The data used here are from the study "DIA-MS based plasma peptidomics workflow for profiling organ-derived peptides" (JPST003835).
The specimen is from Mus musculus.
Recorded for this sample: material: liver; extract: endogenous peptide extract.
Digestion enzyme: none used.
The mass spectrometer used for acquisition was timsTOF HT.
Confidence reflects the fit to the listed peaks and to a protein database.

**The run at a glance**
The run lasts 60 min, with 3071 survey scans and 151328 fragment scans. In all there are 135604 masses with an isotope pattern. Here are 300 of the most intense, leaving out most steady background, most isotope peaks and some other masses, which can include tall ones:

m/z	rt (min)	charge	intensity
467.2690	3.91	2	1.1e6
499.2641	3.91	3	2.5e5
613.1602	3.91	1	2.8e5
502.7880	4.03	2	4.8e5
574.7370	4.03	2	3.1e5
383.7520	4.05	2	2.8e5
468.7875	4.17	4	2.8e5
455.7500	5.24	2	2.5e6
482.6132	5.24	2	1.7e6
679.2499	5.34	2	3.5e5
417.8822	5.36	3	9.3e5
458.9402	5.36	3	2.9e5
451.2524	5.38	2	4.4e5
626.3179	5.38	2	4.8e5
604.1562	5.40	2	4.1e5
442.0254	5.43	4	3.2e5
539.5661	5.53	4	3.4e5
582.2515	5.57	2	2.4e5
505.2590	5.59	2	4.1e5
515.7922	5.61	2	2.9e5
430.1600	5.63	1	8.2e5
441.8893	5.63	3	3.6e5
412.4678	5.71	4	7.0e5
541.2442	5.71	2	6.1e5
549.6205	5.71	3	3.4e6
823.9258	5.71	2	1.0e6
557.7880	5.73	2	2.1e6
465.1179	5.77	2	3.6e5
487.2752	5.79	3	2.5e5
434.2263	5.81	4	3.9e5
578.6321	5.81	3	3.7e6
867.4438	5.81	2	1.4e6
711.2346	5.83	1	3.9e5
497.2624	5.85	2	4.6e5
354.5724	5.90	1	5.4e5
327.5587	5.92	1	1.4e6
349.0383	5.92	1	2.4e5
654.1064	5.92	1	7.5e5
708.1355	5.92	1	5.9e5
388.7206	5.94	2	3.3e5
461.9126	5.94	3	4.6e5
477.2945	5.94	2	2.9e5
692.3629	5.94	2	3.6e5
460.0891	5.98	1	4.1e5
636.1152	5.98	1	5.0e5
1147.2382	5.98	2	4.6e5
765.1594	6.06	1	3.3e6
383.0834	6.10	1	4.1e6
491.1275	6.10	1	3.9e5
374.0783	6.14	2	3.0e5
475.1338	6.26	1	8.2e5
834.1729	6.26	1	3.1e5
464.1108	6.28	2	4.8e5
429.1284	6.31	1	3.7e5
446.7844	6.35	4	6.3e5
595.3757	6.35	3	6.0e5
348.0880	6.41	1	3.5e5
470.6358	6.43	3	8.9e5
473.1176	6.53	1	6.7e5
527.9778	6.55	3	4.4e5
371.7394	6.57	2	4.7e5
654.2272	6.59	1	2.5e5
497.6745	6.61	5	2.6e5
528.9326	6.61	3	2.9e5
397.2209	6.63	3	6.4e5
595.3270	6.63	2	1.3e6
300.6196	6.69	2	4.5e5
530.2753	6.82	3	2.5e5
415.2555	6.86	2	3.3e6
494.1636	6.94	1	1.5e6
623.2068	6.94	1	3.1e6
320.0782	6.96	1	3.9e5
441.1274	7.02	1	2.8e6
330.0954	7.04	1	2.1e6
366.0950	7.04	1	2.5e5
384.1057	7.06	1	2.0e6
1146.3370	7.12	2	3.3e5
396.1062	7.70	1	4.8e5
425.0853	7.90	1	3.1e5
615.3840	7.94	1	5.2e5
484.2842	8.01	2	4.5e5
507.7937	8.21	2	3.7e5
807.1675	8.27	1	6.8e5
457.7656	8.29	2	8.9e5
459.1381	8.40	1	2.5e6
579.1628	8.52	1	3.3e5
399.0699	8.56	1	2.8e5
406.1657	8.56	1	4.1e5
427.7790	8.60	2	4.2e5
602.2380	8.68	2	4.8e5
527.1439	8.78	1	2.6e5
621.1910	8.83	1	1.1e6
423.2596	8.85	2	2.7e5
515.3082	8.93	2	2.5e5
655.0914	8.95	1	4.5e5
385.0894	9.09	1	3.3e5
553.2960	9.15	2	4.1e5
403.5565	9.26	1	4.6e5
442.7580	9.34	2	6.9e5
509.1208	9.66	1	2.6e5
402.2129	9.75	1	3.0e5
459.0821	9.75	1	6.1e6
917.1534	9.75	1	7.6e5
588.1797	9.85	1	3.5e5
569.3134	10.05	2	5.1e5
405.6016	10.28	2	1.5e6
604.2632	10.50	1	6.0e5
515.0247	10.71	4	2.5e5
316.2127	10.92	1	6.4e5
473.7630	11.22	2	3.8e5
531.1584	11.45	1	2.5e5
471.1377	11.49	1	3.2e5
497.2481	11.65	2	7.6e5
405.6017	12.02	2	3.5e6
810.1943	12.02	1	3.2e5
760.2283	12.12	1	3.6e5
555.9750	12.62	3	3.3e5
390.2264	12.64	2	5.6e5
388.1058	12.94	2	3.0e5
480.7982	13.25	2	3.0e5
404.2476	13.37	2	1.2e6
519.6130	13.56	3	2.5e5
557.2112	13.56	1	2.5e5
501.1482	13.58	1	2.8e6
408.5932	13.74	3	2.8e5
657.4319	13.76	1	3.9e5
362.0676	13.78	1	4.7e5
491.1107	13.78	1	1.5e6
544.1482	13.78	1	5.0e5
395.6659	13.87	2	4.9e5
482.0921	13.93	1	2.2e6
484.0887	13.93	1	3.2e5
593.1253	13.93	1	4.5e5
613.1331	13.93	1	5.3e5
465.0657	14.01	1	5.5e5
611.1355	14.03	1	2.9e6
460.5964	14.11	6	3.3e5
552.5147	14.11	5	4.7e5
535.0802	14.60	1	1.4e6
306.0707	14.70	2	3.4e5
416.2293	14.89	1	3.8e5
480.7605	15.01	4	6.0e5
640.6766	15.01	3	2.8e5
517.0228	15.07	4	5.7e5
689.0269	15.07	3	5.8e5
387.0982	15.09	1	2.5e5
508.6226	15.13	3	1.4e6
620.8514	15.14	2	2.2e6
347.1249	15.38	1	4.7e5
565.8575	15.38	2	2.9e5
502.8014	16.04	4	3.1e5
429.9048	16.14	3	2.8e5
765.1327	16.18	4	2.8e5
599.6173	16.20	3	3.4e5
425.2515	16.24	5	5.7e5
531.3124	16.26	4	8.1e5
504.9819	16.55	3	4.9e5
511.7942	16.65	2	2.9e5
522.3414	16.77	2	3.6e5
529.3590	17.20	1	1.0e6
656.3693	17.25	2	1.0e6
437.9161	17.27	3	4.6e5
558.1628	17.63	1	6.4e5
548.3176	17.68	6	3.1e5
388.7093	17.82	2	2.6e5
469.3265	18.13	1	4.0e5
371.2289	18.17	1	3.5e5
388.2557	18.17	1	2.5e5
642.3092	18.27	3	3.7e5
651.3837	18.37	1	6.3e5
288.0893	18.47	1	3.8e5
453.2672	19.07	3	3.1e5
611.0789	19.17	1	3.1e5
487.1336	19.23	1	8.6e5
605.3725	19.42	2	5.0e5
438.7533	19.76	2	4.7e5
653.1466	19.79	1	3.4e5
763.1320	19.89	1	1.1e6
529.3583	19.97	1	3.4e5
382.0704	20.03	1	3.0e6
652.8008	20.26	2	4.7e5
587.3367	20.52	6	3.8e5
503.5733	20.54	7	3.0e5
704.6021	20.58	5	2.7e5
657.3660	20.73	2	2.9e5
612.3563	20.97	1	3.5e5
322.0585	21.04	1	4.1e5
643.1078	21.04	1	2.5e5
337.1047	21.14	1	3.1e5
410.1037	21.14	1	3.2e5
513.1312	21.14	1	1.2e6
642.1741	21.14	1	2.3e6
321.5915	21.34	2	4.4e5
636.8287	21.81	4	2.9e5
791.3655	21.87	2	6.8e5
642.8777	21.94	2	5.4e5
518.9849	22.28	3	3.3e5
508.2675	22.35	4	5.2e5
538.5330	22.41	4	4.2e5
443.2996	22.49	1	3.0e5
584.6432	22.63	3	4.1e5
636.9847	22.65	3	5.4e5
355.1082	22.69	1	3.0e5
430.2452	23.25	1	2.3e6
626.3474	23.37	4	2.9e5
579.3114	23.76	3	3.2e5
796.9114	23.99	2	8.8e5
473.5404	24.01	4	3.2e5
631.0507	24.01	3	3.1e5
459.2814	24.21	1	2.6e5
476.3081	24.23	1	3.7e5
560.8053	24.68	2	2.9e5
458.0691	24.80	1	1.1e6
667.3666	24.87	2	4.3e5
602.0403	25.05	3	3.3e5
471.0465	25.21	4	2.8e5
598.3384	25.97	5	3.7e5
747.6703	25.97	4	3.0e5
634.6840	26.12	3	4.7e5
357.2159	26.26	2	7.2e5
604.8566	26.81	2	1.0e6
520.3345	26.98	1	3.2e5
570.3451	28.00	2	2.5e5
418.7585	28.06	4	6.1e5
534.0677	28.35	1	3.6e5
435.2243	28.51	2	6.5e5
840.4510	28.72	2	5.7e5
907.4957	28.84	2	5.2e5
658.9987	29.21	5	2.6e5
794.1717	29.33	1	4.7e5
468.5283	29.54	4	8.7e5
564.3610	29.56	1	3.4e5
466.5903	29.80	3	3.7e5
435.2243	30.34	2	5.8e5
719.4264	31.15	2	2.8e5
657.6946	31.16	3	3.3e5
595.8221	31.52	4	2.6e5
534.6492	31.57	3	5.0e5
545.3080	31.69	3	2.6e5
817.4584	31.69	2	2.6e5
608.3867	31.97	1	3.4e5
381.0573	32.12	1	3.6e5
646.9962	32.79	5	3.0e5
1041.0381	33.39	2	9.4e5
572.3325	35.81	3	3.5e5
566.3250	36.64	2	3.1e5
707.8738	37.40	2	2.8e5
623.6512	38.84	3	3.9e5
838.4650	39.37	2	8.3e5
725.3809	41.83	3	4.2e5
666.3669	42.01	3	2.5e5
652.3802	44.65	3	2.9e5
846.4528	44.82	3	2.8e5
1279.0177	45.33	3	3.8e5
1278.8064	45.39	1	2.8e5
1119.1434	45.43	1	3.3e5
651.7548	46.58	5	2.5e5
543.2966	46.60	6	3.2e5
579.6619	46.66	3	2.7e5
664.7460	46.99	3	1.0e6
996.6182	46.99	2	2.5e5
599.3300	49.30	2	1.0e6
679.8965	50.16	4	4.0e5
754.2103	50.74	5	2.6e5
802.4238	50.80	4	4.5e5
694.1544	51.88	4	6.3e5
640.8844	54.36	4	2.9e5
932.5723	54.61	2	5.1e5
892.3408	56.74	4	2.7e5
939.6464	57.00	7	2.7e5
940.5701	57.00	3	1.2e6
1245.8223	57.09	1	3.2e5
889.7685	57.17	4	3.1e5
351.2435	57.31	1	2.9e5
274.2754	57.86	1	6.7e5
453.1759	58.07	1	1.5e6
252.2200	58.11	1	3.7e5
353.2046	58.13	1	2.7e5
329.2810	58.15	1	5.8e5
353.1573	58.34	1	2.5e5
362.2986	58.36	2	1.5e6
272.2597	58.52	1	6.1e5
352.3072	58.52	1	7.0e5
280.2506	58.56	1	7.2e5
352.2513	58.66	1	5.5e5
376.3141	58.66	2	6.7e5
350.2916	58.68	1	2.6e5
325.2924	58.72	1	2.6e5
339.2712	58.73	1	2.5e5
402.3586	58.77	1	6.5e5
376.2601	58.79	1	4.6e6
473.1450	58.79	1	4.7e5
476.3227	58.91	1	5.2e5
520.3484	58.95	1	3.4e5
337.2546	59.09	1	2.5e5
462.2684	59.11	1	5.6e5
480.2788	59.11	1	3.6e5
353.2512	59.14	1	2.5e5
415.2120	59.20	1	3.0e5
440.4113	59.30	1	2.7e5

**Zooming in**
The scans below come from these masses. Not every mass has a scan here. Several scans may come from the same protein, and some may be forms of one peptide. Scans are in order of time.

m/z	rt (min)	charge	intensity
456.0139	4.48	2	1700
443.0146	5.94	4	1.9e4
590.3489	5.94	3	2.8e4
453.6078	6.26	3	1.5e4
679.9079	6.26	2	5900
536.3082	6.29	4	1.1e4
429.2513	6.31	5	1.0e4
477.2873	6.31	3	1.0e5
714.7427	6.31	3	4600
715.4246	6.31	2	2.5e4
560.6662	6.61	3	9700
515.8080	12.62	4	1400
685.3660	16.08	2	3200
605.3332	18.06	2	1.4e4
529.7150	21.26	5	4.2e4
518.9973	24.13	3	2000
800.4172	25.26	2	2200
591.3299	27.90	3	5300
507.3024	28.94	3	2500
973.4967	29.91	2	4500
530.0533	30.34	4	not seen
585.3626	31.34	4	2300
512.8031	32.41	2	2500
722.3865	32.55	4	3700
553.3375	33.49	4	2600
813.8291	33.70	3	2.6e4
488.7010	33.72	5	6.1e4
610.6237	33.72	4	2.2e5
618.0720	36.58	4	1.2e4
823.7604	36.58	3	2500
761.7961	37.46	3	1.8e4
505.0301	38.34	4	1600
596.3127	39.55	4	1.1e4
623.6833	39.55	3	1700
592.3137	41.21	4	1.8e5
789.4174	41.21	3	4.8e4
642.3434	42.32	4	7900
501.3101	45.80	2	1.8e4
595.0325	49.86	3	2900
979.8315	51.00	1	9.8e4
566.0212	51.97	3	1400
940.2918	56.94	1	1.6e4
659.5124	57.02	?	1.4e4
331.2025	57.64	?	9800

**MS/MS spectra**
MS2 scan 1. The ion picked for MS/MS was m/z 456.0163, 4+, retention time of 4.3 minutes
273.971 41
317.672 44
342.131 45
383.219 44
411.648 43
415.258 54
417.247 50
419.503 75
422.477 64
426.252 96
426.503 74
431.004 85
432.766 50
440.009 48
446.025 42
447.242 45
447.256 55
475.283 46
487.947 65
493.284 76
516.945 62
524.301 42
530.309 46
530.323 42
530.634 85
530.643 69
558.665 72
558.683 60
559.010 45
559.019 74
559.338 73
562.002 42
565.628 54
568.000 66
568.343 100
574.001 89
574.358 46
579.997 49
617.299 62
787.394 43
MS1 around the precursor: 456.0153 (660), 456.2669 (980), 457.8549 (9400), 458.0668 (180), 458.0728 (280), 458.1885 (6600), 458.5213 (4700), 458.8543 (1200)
Call: none found

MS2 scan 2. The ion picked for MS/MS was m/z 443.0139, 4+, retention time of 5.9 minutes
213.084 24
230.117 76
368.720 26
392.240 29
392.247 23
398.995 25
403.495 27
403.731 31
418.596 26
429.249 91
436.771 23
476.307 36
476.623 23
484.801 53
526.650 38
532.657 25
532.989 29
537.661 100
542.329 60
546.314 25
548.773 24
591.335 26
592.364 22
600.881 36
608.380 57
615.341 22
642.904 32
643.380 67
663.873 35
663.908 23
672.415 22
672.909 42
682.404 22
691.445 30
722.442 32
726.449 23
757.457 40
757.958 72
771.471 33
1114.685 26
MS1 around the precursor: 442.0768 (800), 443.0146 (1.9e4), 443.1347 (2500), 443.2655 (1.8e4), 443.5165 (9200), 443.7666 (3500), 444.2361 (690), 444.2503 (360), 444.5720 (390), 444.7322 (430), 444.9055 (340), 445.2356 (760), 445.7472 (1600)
Call: SAPAVQTKSKKTLAKPN
Certainty: high, 99%
Peaks accounted for: 230.117 (y2+), 429.249 (y4+), 542.329 (y5+), 643.380 (y6+), 771.471 (y7+), 1114.685 (y10+), 608.380 (y11++), 672.415 (y12++), 757.457 (y14++), 537.661 (y15+++), 403.495 (y15++++), 213.084 (y2-NH3+), 484.801 (y9-H2O++), 757.958 (y14++ M+1)

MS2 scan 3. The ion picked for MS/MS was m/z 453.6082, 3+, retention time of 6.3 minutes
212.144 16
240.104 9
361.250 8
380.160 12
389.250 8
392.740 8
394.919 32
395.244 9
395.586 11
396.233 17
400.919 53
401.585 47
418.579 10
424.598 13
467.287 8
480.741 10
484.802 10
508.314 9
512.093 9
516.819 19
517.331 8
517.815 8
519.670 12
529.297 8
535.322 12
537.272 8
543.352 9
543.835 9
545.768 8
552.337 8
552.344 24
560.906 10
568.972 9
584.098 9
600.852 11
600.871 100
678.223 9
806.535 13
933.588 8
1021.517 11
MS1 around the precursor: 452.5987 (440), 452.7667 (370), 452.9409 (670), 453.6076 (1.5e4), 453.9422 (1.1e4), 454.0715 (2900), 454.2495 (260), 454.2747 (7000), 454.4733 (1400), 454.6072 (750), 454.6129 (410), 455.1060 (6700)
Against scan 2, the neutral mass is about 410.22 Da lighter. Shifted by that mass, divided by the ion's charge: scan 2's y7+ to 361.250 (y3+ here), y14++ to 552.344 (y10++ here), y15+++ to 400.919 (y11+++ here).
Call: SAPAVQTKSKKTL
Certainty: fairly high, 90%
Peaks accounted for: 361.250 (y3+), 933.588 (y8+), 467.287 (y8++), 516.819 (y9++), 552.344 (y10++), 600.871 (y11++), 400.919 (y11+++), 424.598 (y12+++), 508.314 (y9-NH3++), 543.835 (y10-NH3++), 537.272 (b6-NH3+)

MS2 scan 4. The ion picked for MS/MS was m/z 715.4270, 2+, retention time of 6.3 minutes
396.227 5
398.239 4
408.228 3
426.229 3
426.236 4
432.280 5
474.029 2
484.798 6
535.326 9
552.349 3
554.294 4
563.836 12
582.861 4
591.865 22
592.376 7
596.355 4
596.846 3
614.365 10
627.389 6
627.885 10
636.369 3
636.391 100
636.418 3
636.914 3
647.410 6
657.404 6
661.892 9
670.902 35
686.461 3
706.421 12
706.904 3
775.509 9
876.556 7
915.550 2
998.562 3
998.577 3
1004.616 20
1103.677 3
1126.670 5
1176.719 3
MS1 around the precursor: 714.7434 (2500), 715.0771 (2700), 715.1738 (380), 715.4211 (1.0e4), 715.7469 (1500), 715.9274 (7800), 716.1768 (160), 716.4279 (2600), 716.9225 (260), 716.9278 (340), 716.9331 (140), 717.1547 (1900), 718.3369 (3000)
Against scan 3, the neutral mass is about 71.04 Da heavier. Shifted by that mass, divided by the ion's charge: that scan's y3+ to 432.280 (y4+ here), y8+ to 1004.616 (y9+ here), y9++ to 552.349 (y10++ here), y11++ to 636.391 (y12++ here).
Call: SAPAVQTKSKKTLA
Certainty: high, 99%
Peaks accounted for: 432.280 (y4+), 647.410 (y6+), 775.509 (y7+), 876.556 (y8+), 1004.616 (y9+), 1103.677 (y10+), 552.349 (y10++), 636.391 (y12++), 426.236 (b5+), 554.294 (b6+), 998.562 (b10+), 1126.670 (b11+), 563.836 (b11++), 614.365 (b12++), 670.902 (b13++), 627.389 (y12-H2O++), 627.885 (y12-NH3++), 408.228 (b5-H2O+), 661.892 (b13-H2O++), 398.239 (a5+), 706.421 (prec-H2O++), 706.904 (prec-NH3++), 396.227 (internal PAVQ)

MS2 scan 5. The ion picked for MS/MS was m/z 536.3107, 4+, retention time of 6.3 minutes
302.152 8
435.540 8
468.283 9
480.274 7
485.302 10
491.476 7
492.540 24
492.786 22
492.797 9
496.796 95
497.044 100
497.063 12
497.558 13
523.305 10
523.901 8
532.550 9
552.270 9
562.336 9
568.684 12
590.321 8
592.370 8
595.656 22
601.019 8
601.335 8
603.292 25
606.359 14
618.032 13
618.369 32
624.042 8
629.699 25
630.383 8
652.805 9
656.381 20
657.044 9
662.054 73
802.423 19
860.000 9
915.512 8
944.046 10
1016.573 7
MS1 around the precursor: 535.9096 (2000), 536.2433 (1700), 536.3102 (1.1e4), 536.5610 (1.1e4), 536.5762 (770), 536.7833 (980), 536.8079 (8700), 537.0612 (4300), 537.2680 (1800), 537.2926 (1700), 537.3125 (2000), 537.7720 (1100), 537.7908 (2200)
Against scan 2, this peptide measures about 373.19 Da heavier. Moved by the same mass, divided by the ion's charge: scan 2's y2+ to 603.292 (y5+ here), y4+ to 802.423 (y7+ here), y5+ to 915.512 (y8+ here), y6+ to 1016.573 (y9+ here), y14++ to 944.046 (y17++ here).
Call: SAPAVQTKSKKTLAKPNMKN
Certainty: fairly high, 90%
Peaks accounted for: 603.292 (y5+), 302.152 (y5++), 802.423 (y7+), 915.512 (y8+), 1016.573 (y9+), 944.046 (y17++), 629.699 (y17+++), 662.054 (y18+++)

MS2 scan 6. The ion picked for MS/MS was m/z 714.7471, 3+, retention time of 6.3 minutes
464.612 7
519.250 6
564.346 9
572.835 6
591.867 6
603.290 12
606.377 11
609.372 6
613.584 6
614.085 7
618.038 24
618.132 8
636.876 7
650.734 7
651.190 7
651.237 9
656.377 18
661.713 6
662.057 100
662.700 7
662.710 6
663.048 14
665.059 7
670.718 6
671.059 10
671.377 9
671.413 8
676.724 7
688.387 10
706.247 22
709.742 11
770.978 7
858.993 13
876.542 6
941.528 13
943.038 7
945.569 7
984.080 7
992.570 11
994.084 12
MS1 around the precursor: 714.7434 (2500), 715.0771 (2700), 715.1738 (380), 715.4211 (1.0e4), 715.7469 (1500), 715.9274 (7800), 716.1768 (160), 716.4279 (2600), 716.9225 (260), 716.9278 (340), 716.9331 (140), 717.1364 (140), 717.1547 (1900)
Call: SAPAVQTKSKKTLAKPNMKN
Certainty: fairly high, 90%
Peaks accounted for: 603.290 (y5+), 636.876 (y11++), 858.993 (y15++), 992.570 (y18++), 941.528 (b18++)

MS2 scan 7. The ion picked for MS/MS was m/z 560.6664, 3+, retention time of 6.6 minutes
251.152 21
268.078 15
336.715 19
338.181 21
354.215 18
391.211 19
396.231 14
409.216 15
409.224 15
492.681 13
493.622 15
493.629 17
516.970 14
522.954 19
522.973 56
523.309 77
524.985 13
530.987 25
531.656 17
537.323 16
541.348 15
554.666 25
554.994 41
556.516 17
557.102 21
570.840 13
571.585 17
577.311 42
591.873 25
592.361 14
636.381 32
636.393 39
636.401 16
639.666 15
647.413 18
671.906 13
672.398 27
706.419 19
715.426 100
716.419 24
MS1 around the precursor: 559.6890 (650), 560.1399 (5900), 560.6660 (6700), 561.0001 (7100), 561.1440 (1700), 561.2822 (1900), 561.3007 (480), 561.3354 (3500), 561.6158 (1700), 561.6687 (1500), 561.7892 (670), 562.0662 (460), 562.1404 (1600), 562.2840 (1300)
Call: LHSAPAVQTKSKKTLA
Certainty: fairly high, 90%
Peaks accounted for: 647.413 (y6+), 636.393 (y12++), 671.906 (y13++), 715.426 (y14++), 522.973 (y15+++), 251.152 (b2+), 338.181 (b3+), 409.216 (b4+), 577.311 (b6+), 706.419 (y14-H2O++), 391.211 (b4-H2O+), 554.666 (prec-H2O+++), 554.994 (prec-NH3+++), 523.309 (y15+++ M+1)

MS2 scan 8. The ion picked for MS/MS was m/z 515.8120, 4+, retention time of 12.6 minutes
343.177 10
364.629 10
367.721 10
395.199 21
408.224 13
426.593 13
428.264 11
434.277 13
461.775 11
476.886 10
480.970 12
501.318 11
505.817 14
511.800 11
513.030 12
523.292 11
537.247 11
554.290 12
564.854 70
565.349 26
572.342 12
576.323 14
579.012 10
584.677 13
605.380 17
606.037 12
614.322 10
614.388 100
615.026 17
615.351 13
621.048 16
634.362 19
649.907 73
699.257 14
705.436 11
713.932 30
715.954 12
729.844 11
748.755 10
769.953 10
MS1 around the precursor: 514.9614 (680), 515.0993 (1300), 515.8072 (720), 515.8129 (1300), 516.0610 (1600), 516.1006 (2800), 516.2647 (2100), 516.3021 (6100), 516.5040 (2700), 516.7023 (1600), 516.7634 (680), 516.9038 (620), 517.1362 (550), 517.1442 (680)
Call: SIKTGFQAVTGKRAQLRAK
Certainty: fairly high, 90%
Peaks accounted for: 564.854 (y10++), 614.388 (y11++), 649.907 (y12++), 713.932 (y13++), 634.362 (b6+), 615.026 (b17+++), 505.817 (y9-NH3++), 605.380 (y11-H2O++), 408.224 (b8-H2O++)

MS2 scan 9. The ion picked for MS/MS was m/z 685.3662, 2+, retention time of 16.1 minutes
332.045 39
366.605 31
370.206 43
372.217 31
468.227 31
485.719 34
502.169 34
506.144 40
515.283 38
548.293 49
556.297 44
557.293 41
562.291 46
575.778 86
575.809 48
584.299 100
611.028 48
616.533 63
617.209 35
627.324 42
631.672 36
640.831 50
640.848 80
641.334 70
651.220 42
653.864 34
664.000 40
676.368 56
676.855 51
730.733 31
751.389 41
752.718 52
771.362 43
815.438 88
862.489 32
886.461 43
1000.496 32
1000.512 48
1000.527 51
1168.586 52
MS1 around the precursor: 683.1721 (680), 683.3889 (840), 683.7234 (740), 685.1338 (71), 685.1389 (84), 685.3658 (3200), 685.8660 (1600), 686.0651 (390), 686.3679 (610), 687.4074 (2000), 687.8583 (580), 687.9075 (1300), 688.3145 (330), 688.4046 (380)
Call: AGLQNAGRSPTNLA
Certainty: fairly high, 90%
Peaks accounted for: 515.283 (y5+), 815.438 (y8+), 886.461 (y9+), 1000.512 (y10+), 370.206 (b4+), 584.299 (b12++), 640.831 (b13++), 641.334 (y13-NH3++), 751.389 (b8-NH3+), 575.778 (b12-NH3++), 676.368 (prec-H2O++), 676.855 (prec-NH3++)

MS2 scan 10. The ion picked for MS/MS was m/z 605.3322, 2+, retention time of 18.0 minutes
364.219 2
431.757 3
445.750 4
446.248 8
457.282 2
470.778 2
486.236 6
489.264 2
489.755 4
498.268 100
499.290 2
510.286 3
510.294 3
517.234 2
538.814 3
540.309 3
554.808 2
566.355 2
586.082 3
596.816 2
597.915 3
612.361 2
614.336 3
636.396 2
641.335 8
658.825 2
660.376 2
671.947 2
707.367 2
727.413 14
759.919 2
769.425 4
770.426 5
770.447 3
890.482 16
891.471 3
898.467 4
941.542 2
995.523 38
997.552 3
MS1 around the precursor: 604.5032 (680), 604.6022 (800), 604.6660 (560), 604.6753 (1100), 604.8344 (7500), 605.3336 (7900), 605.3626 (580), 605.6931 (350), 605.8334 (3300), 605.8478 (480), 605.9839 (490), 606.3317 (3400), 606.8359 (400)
Call: TIPEKMKLYS
Certainty: high, 99%
Peaks accounted for: 510.294 (y4+), 641.335 (y5+), 769.425 (y6+), 898.467 (y7+), 995.523 (y8+), 498.268 (y8++), 554.808 (y9++), 941.542 (b8+), 489.264 (y8-H2O++), 489.755 (y8-NH3++), 596.816 (prec-NH3++), 486.236 (internal PEKM), 614.336 (internal PEKMK), 727.413 (internal PEKMKL)

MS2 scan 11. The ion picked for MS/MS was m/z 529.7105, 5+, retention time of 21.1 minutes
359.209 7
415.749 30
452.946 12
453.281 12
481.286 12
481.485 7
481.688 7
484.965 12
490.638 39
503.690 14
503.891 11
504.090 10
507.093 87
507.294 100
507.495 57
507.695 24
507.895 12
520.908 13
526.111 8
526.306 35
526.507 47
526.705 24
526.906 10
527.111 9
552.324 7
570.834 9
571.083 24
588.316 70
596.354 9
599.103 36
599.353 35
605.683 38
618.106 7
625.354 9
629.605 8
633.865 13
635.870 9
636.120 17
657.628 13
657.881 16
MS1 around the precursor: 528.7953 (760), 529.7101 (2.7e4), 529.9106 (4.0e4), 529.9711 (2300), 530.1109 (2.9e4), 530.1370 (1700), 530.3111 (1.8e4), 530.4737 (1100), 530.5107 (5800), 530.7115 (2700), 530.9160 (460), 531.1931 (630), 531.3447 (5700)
Call: SFIRTLREGDLKRLEKRREEL
Certainty: low, 60%
Peaks accounted for: 415.749 (y6++), 452.946 (y10+++), 490.638 (y11+++), 588.316 (b10++), 605.683 (b15+++), 526.111 (prec-H2O^5), 526.306 (prec-NH3^5), 453.281 (y10+++ M+1), 526.507 (prec-NH3^5 M+1), 526.705 (prec-NH3^5 M+2), 526.906 (prec-NH3^5 M+3)

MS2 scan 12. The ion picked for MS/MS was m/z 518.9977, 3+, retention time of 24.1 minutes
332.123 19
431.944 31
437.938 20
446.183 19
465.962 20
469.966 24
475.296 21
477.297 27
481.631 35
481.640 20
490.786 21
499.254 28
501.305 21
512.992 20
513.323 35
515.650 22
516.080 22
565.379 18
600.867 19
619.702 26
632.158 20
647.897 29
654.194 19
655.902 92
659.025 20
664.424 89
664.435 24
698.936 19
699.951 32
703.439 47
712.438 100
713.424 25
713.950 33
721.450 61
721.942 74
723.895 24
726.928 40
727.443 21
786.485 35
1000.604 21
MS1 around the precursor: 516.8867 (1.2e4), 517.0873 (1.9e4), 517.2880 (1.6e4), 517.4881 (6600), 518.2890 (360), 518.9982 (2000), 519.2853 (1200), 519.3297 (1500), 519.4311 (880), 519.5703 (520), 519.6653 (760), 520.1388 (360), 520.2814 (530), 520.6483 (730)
Call: LNKAKTLGQRLSLL
Certainty: fairly high, 90%
Peaks accounted for: 786.485 (y7+), 1000.604 (y9+), 664.424 (y12++), 721.450 (y13++), 655.902 (b12++), 712.438 (b13++), 703.439 (b13-H2O++), 512.992 (prec-H2O+++), 513.323 (prec-NH3+++)

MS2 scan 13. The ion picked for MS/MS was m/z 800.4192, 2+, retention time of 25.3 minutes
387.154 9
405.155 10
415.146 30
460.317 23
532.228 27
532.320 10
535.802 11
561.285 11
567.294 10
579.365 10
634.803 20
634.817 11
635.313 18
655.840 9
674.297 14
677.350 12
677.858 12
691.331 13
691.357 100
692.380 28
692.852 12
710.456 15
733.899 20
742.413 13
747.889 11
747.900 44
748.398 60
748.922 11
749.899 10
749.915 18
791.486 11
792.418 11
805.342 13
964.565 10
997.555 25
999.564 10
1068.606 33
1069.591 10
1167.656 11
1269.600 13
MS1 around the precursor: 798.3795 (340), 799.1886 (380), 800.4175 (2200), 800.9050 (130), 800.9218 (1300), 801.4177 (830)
Call: SESEVAAESHLKLLS
Certainty: high, 99%
Peaks accounted for: 460.317 (y4+), 710.456 (y6+), 997.555 (y9+), 1068.606 (y10+), 1167.656 (y11+), 692.380 (y13++), 532.228 (b5+), 674.297 (b7+), 634.803 (b12++), 691.357 (b13++), 747.889 (b14++), 748.398 (y14-NH3++), 415.146 (b4-H2O+)

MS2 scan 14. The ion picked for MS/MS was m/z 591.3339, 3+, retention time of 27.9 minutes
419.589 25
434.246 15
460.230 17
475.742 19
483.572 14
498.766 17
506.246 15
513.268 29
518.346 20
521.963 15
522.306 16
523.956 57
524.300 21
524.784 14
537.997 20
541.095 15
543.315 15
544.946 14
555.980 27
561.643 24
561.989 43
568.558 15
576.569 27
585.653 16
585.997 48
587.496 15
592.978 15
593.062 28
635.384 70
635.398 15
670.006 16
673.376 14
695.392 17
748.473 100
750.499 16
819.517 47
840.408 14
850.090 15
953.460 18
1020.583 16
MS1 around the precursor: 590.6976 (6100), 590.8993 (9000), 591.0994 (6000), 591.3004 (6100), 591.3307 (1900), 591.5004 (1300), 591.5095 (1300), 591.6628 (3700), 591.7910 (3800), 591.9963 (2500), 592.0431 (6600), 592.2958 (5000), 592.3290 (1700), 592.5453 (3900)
Call: GSHKITQSNAILRYIA
Certainty: low, 45%
Next best: GSHKITQSNAILRYLA - low, 45%
The I/L forms fit the peaks equally well.
Peaks accounted for (top candidate): 522.306 (y4+), 635.384 (y5+), 748.473 (y6+), 819.517 (y7+), 1020.583 (y9+), 543.315 (y14+++), 673.376 (y12-NH3++), 695.392 (b13-NH3++), 585.653 (prec-NH3+++)

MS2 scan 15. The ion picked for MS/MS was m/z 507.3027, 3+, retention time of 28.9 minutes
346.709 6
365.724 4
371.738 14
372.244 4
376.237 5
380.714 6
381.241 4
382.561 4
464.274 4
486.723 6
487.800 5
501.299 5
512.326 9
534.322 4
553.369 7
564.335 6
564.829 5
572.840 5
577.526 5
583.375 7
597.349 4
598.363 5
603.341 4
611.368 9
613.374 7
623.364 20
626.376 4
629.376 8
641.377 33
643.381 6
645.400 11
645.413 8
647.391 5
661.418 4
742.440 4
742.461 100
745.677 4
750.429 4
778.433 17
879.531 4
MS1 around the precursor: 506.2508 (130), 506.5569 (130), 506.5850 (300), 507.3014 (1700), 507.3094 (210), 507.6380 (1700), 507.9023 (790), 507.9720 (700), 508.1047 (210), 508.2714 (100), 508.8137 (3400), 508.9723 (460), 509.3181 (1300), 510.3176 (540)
Call: NVRGLTHPIRMLL
Certainty: fairly high, 90%
Peaks accounted for: 645.413 (y5+), 742.461 (y6+), 371.738 (y6++), 879.531 (y7+), 641.377 (b6+), 778.433 (b7+), 572.840 (b10++), 623.364 (b6-H2O+), 380.714 (b7-H2O++), 564.335 (b10-NH3++), 501.299 (prec-H2O+++), 611.368 (internal PIRML)

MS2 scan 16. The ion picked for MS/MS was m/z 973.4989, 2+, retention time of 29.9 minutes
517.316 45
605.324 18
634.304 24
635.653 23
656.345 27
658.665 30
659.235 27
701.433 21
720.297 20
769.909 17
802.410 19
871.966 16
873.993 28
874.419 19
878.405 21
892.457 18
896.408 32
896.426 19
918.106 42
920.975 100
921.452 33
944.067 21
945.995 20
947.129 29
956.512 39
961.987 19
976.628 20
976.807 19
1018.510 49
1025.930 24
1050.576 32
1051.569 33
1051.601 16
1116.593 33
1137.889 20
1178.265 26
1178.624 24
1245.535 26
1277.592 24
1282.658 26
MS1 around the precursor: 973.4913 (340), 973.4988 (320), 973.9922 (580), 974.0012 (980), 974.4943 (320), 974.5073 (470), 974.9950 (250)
Call: GTSYKDLMPHDLARAALS
Certainty: low, 60%
Peaks accounted for: 517.316 (y5+), 701.433 (y7+), 1050.576 (y10+), 896.426 (b8+), 920.975 (b17++), 878.405 (b8-H2O+)

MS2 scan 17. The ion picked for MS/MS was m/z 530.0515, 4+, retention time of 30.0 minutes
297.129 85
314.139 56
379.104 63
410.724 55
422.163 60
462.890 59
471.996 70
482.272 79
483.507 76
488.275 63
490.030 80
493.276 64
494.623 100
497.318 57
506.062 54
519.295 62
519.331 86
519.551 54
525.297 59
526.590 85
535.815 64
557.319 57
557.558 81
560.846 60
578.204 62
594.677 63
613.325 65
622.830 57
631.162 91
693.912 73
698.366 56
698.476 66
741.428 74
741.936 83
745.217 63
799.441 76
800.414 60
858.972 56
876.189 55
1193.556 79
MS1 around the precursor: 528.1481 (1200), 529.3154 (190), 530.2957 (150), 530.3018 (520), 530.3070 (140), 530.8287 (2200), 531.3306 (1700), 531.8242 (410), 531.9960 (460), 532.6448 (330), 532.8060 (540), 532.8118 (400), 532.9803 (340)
Call: IIFFDPDAKGLSDPGKIKR
Certainty: low, 60%
Peaks accounted for: 698.476 (y6+), 535.815 (y10++), 741.428 (y14++), 494.623 (y14+++), 741.936 (y14++ M+1)

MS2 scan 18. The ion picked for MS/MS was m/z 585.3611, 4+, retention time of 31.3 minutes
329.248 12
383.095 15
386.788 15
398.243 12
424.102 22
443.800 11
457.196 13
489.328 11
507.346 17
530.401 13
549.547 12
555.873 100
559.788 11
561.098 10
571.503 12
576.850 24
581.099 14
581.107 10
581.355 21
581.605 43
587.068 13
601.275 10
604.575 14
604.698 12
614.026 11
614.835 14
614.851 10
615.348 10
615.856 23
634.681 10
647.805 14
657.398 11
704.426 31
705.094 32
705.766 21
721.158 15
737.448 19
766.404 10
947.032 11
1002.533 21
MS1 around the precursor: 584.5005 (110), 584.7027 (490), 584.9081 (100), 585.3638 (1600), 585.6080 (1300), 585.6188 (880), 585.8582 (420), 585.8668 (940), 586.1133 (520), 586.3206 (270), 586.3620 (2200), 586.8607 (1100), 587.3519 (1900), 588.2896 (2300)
Call: KVSSLIERISDPKDLKKLLR
Certainty: fairly high, 90%
Peaks accounted for: 507.346 (y8++), 555.873 (y9++), 704.426 (y18+++), 737.448 (y19+++), 614.851 (b11++), 581.107 (prec-NH3++++), 581.355 (prec-NH3++++ M+1), 581.605 (prec-NH3++++ M+2), 615.348 (b11++ M+1)

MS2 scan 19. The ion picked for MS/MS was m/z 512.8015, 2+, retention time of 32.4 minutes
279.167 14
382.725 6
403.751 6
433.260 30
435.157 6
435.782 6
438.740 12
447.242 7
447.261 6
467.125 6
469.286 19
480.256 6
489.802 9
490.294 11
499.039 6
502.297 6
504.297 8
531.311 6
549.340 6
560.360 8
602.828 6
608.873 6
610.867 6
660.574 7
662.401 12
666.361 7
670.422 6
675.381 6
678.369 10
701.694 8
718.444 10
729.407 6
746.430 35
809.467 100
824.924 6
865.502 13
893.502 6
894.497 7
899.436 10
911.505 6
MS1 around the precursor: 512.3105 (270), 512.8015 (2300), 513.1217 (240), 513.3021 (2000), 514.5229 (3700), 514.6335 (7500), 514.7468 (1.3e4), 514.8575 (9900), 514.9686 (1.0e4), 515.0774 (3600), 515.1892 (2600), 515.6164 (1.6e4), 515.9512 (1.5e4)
Call: SKFRLNFL
Certainty: fairly high, 95%
Peaks accounted for: 279.167 (y2+), 662.401 (y5+), 809.467 (y6+), 469.286 (y7++), 746.430 (b6+), 893.502 (b7+), 447.261 (b7++), 729.407 (b6-NH3+), 438.740 (b7-NH3++), 865.502 (a7+), 504.297 (prec-NH3++)

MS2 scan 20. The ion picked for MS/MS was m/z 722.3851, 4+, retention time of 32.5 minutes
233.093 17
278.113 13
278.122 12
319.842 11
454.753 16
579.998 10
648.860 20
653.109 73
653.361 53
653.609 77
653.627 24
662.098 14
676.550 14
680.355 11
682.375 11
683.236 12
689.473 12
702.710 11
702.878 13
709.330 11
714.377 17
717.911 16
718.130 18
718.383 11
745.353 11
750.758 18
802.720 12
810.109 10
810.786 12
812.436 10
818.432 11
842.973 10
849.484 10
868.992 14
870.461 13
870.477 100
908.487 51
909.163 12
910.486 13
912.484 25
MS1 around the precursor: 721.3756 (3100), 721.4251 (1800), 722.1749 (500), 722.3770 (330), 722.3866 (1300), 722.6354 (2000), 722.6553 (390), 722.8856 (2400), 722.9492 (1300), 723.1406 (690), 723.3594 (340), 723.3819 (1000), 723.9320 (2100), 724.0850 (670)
Call: YNPDFEKQKPEFLKTIPEKMKLY
Certainty: low, 60%
Peaks accounted for: 908.487 (y7+), 454.753 (y7++), 868.992 (y14++), 750.758 (y18+++), 870.477 (y21+++), 653.109 (y21++++), 278.113 (b2+), 718.130 (prec-NH3++++), 745.353 (internal PDFEKQ), 653.361 (y21++++ M+1), 653.609 (y21++++ M+2), 718.383 (prec-NH3++++ M+1)

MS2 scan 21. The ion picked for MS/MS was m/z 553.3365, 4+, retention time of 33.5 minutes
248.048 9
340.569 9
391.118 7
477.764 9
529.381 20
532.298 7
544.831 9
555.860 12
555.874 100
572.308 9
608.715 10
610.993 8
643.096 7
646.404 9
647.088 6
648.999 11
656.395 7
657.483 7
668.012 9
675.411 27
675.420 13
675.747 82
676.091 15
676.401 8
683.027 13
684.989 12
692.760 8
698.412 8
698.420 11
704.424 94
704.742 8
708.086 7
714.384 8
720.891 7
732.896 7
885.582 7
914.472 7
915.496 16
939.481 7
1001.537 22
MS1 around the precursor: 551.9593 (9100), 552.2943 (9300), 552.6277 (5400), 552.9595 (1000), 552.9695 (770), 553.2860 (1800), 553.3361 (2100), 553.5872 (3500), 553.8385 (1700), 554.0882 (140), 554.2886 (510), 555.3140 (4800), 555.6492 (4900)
Call: VSSLIERISDPKDLKKLLR
Certainty: high, 99%
Peaks accounted for: 529.381 (y4+), 657.483 (y5+), 885.582 (y7+), 555.874 (y9++), 608.715 (y15+++), 646.404 (y16+++), 675.411 (y17+++), 704.424 (y18+++), 720.891 (b13++)

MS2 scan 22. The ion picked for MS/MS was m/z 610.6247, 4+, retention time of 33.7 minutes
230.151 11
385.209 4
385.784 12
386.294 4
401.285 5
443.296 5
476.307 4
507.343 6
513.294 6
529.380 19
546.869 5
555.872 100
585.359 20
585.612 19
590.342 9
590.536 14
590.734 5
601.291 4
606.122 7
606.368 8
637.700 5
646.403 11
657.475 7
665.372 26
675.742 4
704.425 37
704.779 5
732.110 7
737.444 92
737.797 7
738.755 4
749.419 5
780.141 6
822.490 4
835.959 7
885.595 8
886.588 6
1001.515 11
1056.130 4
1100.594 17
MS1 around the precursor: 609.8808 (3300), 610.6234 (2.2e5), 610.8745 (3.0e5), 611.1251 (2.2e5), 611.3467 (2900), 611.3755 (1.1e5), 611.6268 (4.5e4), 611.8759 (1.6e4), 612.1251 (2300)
Compared with scan 18, this peptide measures about 101.05 Da heavier. Recurring here: that scan's y8++, y9++, y18+++ and y19+++. Moved by the same mass, divided by the ion's charge: that scan's b11++ to 665.372 (b12++ here).
Call: TKVSSLIERISDPKDLKKLLR
Certainty: high, 99%
Peaks accounted for: 401.285 (y3+), 529.380 (y4+), 657.475 (y5+), 385.784 (y6++), 885.595 (y7+), 443.296 (y7++), 507.343 (y8++), 555.872 (y9++), 646.403 (y16+++), 1056.130 (y18++), 704.425 (y18+++), 737.444 (y19+++), 780.141 (y20+++), 585.359 (y20++++), 230.151 (b2+), 665.372 (b12++), 637.700 (b17+++), 546.869 (y9-H2O++), 606.122 (prec-H2O++++), 606.368 (prec-NH3++++), 585.612 (y20++++ M+1)

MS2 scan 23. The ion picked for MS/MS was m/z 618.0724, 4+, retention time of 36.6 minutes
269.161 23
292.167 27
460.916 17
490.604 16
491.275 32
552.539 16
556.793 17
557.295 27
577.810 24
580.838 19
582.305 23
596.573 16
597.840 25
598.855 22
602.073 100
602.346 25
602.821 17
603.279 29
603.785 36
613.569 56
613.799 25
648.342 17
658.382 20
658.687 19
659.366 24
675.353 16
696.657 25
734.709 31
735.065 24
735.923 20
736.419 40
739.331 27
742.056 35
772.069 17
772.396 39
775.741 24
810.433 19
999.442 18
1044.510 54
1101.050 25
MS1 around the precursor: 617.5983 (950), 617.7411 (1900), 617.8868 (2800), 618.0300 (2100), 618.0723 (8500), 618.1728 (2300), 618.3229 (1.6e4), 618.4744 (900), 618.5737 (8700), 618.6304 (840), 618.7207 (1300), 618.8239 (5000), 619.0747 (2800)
Call: SGTSYKDLM(+15.99)PHDLARAALSGLLH
Certainty: fairly high, 90%
Peaks accounted for: 269.161 (y2+), 735.923 (y14++), 658.687 (y18+++), 742.056 (y20+++), 556.793 (y20++++), 775.741 (y21+++), 739.331 (b7+), 999.442 (b9+), 1044.510 (b20++), 1101.050 (b21++), 772.069 (b22+++), 602.073 (prec-CH4SO++++), 613.569 (prec-H2O++++)

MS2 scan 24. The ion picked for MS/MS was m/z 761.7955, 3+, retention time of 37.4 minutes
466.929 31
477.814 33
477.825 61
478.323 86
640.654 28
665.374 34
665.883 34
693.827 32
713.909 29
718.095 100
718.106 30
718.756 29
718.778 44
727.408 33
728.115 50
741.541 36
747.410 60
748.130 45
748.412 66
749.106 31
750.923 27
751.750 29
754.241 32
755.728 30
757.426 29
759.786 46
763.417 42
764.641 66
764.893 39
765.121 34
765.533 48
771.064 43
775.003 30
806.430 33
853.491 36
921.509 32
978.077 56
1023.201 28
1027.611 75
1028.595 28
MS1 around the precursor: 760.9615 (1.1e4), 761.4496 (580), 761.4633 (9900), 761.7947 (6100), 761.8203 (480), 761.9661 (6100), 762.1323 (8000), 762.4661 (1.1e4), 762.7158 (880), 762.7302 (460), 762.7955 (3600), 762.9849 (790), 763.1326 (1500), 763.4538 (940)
Relative to scan 22, the neutral mass is about 156.11 Da lighter. Recurring here: that scan's b12++. Shifted by that mass, divided by the ion's charge: scan 22's y9++ to 477.825 (y8++ here), y18++ to 978.077 (y17++ here), y20+++ to 728.115 (y19+++ here).
Call: TKVSSLIERISDPKDLKKLL
Certainty: low, 60%
Peaks accounted for: 477.825 (y8++), 978.077 (y17++), 1027.611 (y18++), 728.115 (y19+++), 665.374 (b12++), 713.909 (b13++)

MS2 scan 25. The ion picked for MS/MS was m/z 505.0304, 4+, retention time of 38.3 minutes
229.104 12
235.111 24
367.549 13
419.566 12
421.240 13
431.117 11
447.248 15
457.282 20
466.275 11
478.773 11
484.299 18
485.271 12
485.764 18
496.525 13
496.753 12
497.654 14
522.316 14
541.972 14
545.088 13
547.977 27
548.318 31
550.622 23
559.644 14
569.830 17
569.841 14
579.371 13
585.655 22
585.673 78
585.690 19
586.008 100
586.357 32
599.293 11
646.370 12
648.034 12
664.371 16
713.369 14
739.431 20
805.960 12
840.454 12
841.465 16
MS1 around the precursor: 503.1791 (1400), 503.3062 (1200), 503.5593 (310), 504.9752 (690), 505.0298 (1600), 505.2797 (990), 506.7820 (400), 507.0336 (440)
Call: DFLARFEGLKKISAYMK
Certainty: fairly high, 90%
Peaks accounted for: 599.293 (y5+), 840.454 (y7+), 569.841 (y10++), 547.977 (y14+++), 585.673 (y15+++), 235.111 (a2+), 586.008 (y15+++ M+1)

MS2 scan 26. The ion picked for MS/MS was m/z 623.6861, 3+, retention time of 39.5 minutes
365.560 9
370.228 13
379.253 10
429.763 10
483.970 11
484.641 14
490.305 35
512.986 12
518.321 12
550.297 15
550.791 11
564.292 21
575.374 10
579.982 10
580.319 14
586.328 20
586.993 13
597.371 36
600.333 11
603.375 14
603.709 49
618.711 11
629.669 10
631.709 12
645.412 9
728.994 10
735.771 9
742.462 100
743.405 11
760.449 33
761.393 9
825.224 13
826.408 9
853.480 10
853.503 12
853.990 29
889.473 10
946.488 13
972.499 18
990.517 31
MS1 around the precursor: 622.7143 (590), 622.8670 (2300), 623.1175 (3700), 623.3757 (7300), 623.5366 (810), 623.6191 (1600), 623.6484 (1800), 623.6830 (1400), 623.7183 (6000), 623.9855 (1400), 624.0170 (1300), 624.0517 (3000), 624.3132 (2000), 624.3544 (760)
Against scan 15, the neutral mass is about 349.15 Da heavier. Shared peaks include that scan's y5+ and y6+. Moved by the same mass: scan 15's b6+ to 990.517 (b8+ here).
Call: YWNVRGLTHPIRMLL
Certainty: fairly high, 90%
Peaks accounted for: 645.412 (y5+), 742.462 (y6+), 760.449 (y13++), 889.473 (b7+), 990.517 (b8+), 564.292 (b9++), 972.499 (b8-H2O+)

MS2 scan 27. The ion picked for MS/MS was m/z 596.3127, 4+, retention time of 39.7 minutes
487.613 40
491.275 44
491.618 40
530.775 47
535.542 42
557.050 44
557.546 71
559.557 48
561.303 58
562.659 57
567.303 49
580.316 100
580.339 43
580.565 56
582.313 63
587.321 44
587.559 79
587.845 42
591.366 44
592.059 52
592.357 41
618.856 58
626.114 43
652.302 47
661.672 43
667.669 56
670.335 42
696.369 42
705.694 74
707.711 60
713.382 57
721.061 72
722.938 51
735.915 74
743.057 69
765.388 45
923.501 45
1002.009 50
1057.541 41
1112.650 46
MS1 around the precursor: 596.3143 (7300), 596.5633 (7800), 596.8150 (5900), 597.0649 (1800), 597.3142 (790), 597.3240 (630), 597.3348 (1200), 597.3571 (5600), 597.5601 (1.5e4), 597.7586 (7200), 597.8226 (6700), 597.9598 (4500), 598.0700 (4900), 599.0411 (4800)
Relative to scan 23, the neutral mass is about 87.04 Da lighter. Shared peaks include scan 23's y14++. Shifted by that mass, divided by the ion's charge: that scan's b7+ to 652.302 (b6+ here), b21++ to 1057.541 (b20++ here), b22+++ to 743.057 (b21+++ here).
Call: GTSYKDLM(+15.99)PHDLARAALSGLLH
Certainty: fairly high, 90%
Peaks accounted for: 618.856 (y12++), 735.915 (y14++), 923.501 (y17++), 652.302 (b6+), 765.388 (b7+), 667.669 (b19+++), 1057.541 (b20++), 743.057 (b21+++), 580.316 (prec-CH4SO++++), 592.059 (prec-NH3++++), 580.565 (prec-CH4SO++++ M+1)

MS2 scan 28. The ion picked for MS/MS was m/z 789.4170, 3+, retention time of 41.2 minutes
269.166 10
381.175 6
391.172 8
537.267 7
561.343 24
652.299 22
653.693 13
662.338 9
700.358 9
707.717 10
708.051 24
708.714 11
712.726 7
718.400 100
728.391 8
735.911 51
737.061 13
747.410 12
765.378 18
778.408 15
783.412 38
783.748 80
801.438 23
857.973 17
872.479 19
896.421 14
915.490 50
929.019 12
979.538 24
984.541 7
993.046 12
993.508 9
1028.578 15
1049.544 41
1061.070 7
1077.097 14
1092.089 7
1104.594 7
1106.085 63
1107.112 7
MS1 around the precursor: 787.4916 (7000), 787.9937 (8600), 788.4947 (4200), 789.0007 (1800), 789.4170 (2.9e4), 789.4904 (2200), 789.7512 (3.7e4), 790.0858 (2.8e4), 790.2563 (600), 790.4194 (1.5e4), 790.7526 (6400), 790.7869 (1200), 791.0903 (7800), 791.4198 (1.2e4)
Against scan 27, the neutral mass is about 15.99 Da lighter. Shared peaks include that scan's b6+, b7+ and y14++. Moved by the same mass, divided by the ion's charge: scan 27's b20++ to 1049.544, y17++ to 915.490.
Call: GTSYKDLMPHDLARAALSGLLH
Certainty: fairly high, 90%
Peaks accounted for: 269.166 (y2+), 561.343 (y11++), 735.911 (y14++), 801.438 (y15++), 857.973 (y16++), 915.490 (y17++), 979.538 (y18++), 1061.070 (y19++), 707.717 (y19+++), 1104.594 (y20++), 537.267 (b5+), 652.299 (b6+), 765.378 (b7+), 896.421 (b8+), 1049.544 (b20++), 1106.085 (b21++), 783.412 (prec-H2O+++), 783.748 (prec-NH3+++), 708.051 (y19+++ M+1)

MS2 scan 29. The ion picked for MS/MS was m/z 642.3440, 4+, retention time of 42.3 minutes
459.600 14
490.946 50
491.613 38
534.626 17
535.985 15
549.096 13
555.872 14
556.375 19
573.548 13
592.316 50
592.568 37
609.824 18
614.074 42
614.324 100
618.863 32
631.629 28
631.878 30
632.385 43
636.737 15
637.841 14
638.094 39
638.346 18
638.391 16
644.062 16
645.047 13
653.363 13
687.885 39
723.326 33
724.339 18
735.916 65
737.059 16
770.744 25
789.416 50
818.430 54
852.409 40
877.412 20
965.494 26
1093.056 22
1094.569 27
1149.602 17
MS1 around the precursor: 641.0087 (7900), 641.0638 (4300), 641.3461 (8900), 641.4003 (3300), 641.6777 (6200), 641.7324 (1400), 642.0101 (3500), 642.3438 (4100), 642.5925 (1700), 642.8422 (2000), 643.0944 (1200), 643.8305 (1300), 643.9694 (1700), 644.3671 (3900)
Compared with scan 28, the neutral mass is about 200.12 Da heavier. The peaks in common include scan 28's y14++. Shifted by that mass, divided by the ion's charge: scan 28's b6+ to 852.409 (b8+ here), b7+ to 965.494 (b9+ here), b20++ to 1149.602 (b22++ here).
Call: LSGTSYKDLMPHDLARAALSGLLH
Certainty: fairly high, 90%
Peaks accounted for: 618.863 (y12++), 735.916 (y14++), 490.946 (y14+++), 534.626 (y15+++), 653.363 (y18+++), 789.416 (y22+++), 592.316 (y22++++), 818.430 (y23+++), 614.074 (y23++++), 852.409 (b8+), 965.494 (b9+), 1093.056 (b21++), 1149.602 (b22++), 637.841 (prec-H2O++++), 638.094 (prec-NH3++++), 592.568 (y22++++ M+1), 614.324 (y23++++ M+1), 638.346 (prec-NH3++++ M+1)

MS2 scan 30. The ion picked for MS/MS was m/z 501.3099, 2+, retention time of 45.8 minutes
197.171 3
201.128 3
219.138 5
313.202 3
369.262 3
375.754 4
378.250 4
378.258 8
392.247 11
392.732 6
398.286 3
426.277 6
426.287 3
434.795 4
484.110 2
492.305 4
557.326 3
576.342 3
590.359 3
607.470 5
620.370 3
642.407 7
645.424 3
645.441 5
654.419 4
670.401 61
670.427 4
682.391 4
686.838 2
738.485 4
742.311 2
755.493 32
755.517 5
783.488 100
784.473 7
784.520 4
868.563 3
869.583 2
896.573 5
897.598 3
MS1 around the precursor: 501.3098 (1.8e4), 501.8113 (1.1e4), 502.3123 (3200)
Call: GVRIPFLLS
Certainty: high, 98%
Peaks accounted for: 219.138 (y2+), 576.342 (y5+), 313.202 (b3+), 426.287 (b4+), 670.401 (b6+), 783.488 (b7+), 392.247 (b7++), 896.573 (b8+), 398.286 (a4+), 642.407 (a6+), 755.493 (a7+), 492.305 (prec-H2O++), 369.262 (internal VRI)

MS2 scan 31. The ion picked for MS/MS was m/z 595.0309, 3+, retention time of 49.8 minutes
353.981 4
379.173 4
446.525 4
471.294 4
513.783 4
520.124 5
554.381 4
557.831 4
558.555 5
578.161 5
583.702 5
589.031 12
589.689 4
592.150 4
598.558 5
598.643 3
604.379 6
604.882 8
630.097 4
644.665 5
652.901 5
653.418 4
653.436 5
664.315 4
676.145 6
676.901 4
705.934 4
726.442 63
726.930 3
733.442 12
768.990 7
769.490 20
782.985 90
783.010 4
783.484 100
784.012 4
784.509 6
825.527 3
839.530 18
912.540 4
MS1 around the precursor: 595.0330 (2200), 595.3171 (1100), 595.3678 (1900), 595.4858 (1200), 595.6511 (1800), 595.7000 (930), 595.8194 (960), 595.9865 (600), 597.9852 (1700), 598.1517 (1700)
Call: KNIVVVEGVRIPFLLS
Certainty: fairly high, 90%
Peaks accounted for: 653.436 (b6+), 604.379 (b11++), 652.901 (b12++), 726.442 (b13++), 782.985 (b14++), 839.530 (b15++), 705.934 (y13-NH3++), 589.031 (prec-H2O+++), 604.882 (b11++ M+1), 783.484 (b14++ M+1)

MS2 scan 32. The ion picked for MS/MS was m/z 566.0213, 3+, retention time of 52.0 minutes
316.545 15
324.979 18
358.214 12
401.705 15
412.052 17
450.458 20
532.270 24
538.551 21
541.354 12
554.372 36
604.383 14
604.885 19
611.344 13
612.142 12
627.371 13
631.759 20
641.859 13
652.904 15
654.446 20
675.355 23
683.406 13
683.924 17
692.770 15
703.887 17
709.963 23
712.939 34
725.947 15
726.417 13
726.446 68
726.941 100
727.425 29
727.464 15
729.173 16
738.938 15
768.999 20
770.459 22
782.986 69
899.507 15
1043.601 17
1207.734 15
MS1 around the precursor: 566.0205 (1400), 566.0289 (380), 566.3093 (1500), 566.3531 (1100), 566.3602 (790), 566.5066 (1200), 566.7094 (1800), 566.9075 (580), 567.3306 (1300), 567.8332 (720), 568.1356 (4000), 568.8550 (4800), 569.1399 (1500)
Relative to scan 31, this peptide measures about 87.03 Da lighter. Recurring here: scan 31's b11++, b12++, b13++ and b14++.
Call: KNIVVVEGVRIPFLL
Certainty: fairly high, 90%
Peaks accounted for: 727.464 (y13++), 554.372 (b5+), 604.383 (b11++), 652.904 (b12++), 726.446 (b13++), 782.986 (b14++), 358.214 (internal IPF), 604.885 (b11++ M+1), 726.941 (b13++ M+1)

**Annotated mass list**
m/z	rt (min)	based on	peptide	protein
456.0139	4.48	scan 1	unknown	-
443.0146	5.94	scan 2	SAPAVQTKSKKTLAKPN	Hadhb
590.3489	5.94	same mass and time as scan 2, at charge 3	SAPAVQTKSKKTLAKPN	Hadhb
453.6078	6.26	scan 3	SAPAVQTKSKKTL	Hadhb
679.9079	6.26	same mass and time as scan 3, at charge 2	SAPAVQTKSKKTL	Hadhb
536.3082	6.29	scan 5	SAPAVQTKSKKTLAKPNMKN	Hadhb
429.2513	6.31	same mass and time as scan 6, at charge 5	SAPAVQTKSKKTLAKPNMKN	Hadhb
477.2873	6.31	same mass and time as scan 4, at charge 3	SAPAVQTKSKKTLA	Hadhb
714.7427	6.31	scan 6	SAPAVQTKSKKTLAKPNMKN	Hadhb
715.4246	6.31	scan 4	SAPAVQTKSKKTLA	Hadhb
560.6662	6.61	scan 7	LHSAPAVQTKSKKTLA	Hadhb
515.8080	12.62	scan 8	SIKTGFQAVTGKRAQLRAK	Eif2s2
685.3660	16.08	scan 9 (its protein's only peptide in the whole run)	AGLQNAGRSPTNLA	gag-pro-pol (rests on one peptide)
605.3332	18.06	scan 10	TIPEKMKLYS	Gstm1
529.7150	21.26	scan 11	SFIRTLREGDLKRLEKRREEL (uncertain)	Pdia5, if the peptide is right
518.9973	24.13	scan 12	LNKAKTLGQRLSLL	Hadhb
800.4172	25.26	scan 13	SESEVAAESHLKLLS	Pdia5
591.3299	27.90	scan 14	GSHKITQSNAILRYIA (I or L uncertain)	Gstm1 (or a close relative)
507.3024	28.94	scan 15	NVRGLTHPIRMLL	Gstm1
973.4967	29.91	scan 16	GTSYKDLMPHDLARAALS (uncertain)	Hadhb, if the peptide is right
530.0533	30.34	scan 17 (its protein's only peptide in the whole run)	IIFFDPDAKGLSDPGKIKR (uncertain)	Hnf4a, if the peptide is right (rests on one peptide)
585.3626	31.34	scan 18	KVSSLIERISDPKDLKKLLR	Pdia5
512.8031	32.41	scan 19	SKFRLNFL	Hadhb
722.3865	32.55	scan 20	YNPDFEKQKPEFLKTIPEKMKLY (uncertain)	Gstm1, if the peptide is right
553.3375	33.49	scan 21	VSSLIERISDPKDLKKLLR	Pdia5
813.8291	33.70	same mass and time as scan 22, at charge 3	TKVSSLIERISDPKDLKKLLR	Pdia5
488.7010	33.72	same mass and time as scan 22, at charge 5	TKVSSLIERISDPKDLKKLLR	Pdia5
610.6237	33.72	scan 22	TKVSSLIERISDPKDLKKLLR	Pdia5
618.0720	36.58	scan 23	SGTSYKDLM(+15.99)PHDLARAALSGLLH	Hadhb
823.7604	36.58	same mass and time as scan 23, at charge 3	SGTSYKDLM(+15.99)PHDLARAALSGLLH	Hadhb
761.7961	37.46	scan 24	TKVSSLIERISDPKDLKKLL (uncertain)	Pdia5, if the peptide is right
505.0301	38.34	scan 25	DFLARFEGLKKISAYMK	Gstm1 (or a close relative)
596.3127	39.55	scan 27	GTSYKDLM(+15.99)PHDLARAALSGLLH	Hadhb
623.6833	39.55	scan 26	YWNVRGLTHPIRMLL	Gstm1
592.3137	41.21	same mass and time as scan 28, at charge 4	GTSYKDLMPHDLARAALSGLLH	Hadhb
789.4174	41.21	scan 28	GTSYKDLMPHDLARAALSGLLH	Hadhb
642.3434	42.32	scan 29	LSGTSYKDLMPHDLARAALSGLLH	Hadhb
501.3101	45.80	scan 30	GVRIPFLLS	Hadhb
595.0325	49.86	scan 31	KNIVVVEGVRIPFLLS	Hadhb
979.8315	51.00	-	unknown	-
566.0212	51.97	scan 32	KNIVVVEGVRIPFLL	Hadhb
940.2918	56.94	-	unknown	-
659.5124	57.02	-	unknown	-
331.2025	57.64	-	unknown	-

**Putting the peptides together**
- Scans 2, 3, 4, 5, 6, 7, 12, 19, 23, 27, 28, 29, 30, 31 and 32: 13 peptides of Trifunctional enzyme subunit beta, mitochondrial (Hadhb, Q99JY0). These scans cover residues 33-90 and 187-208 of its 475 residues. Scan 16 may belong here too.
- Scans 10, 14, 15, 25 and 26: 5 peptides of Glutathione S-transferase Mu 1 (Gstm1, P10649). These scans cover residues 7-21, 66-81, 130-139 and 183-199 of its 218 residues. 2 of the peptides could also come from a close relative. Scan 20 may belong here too.
- Scans 13, 18, 21 and 22: 4 peptides of Protein disulfide-isomerase A5 (Pdia5, Q921X9). These scans cover residues 22-42 and 52-66 of its 517 residues. Scans 11 and 24 may belong here too.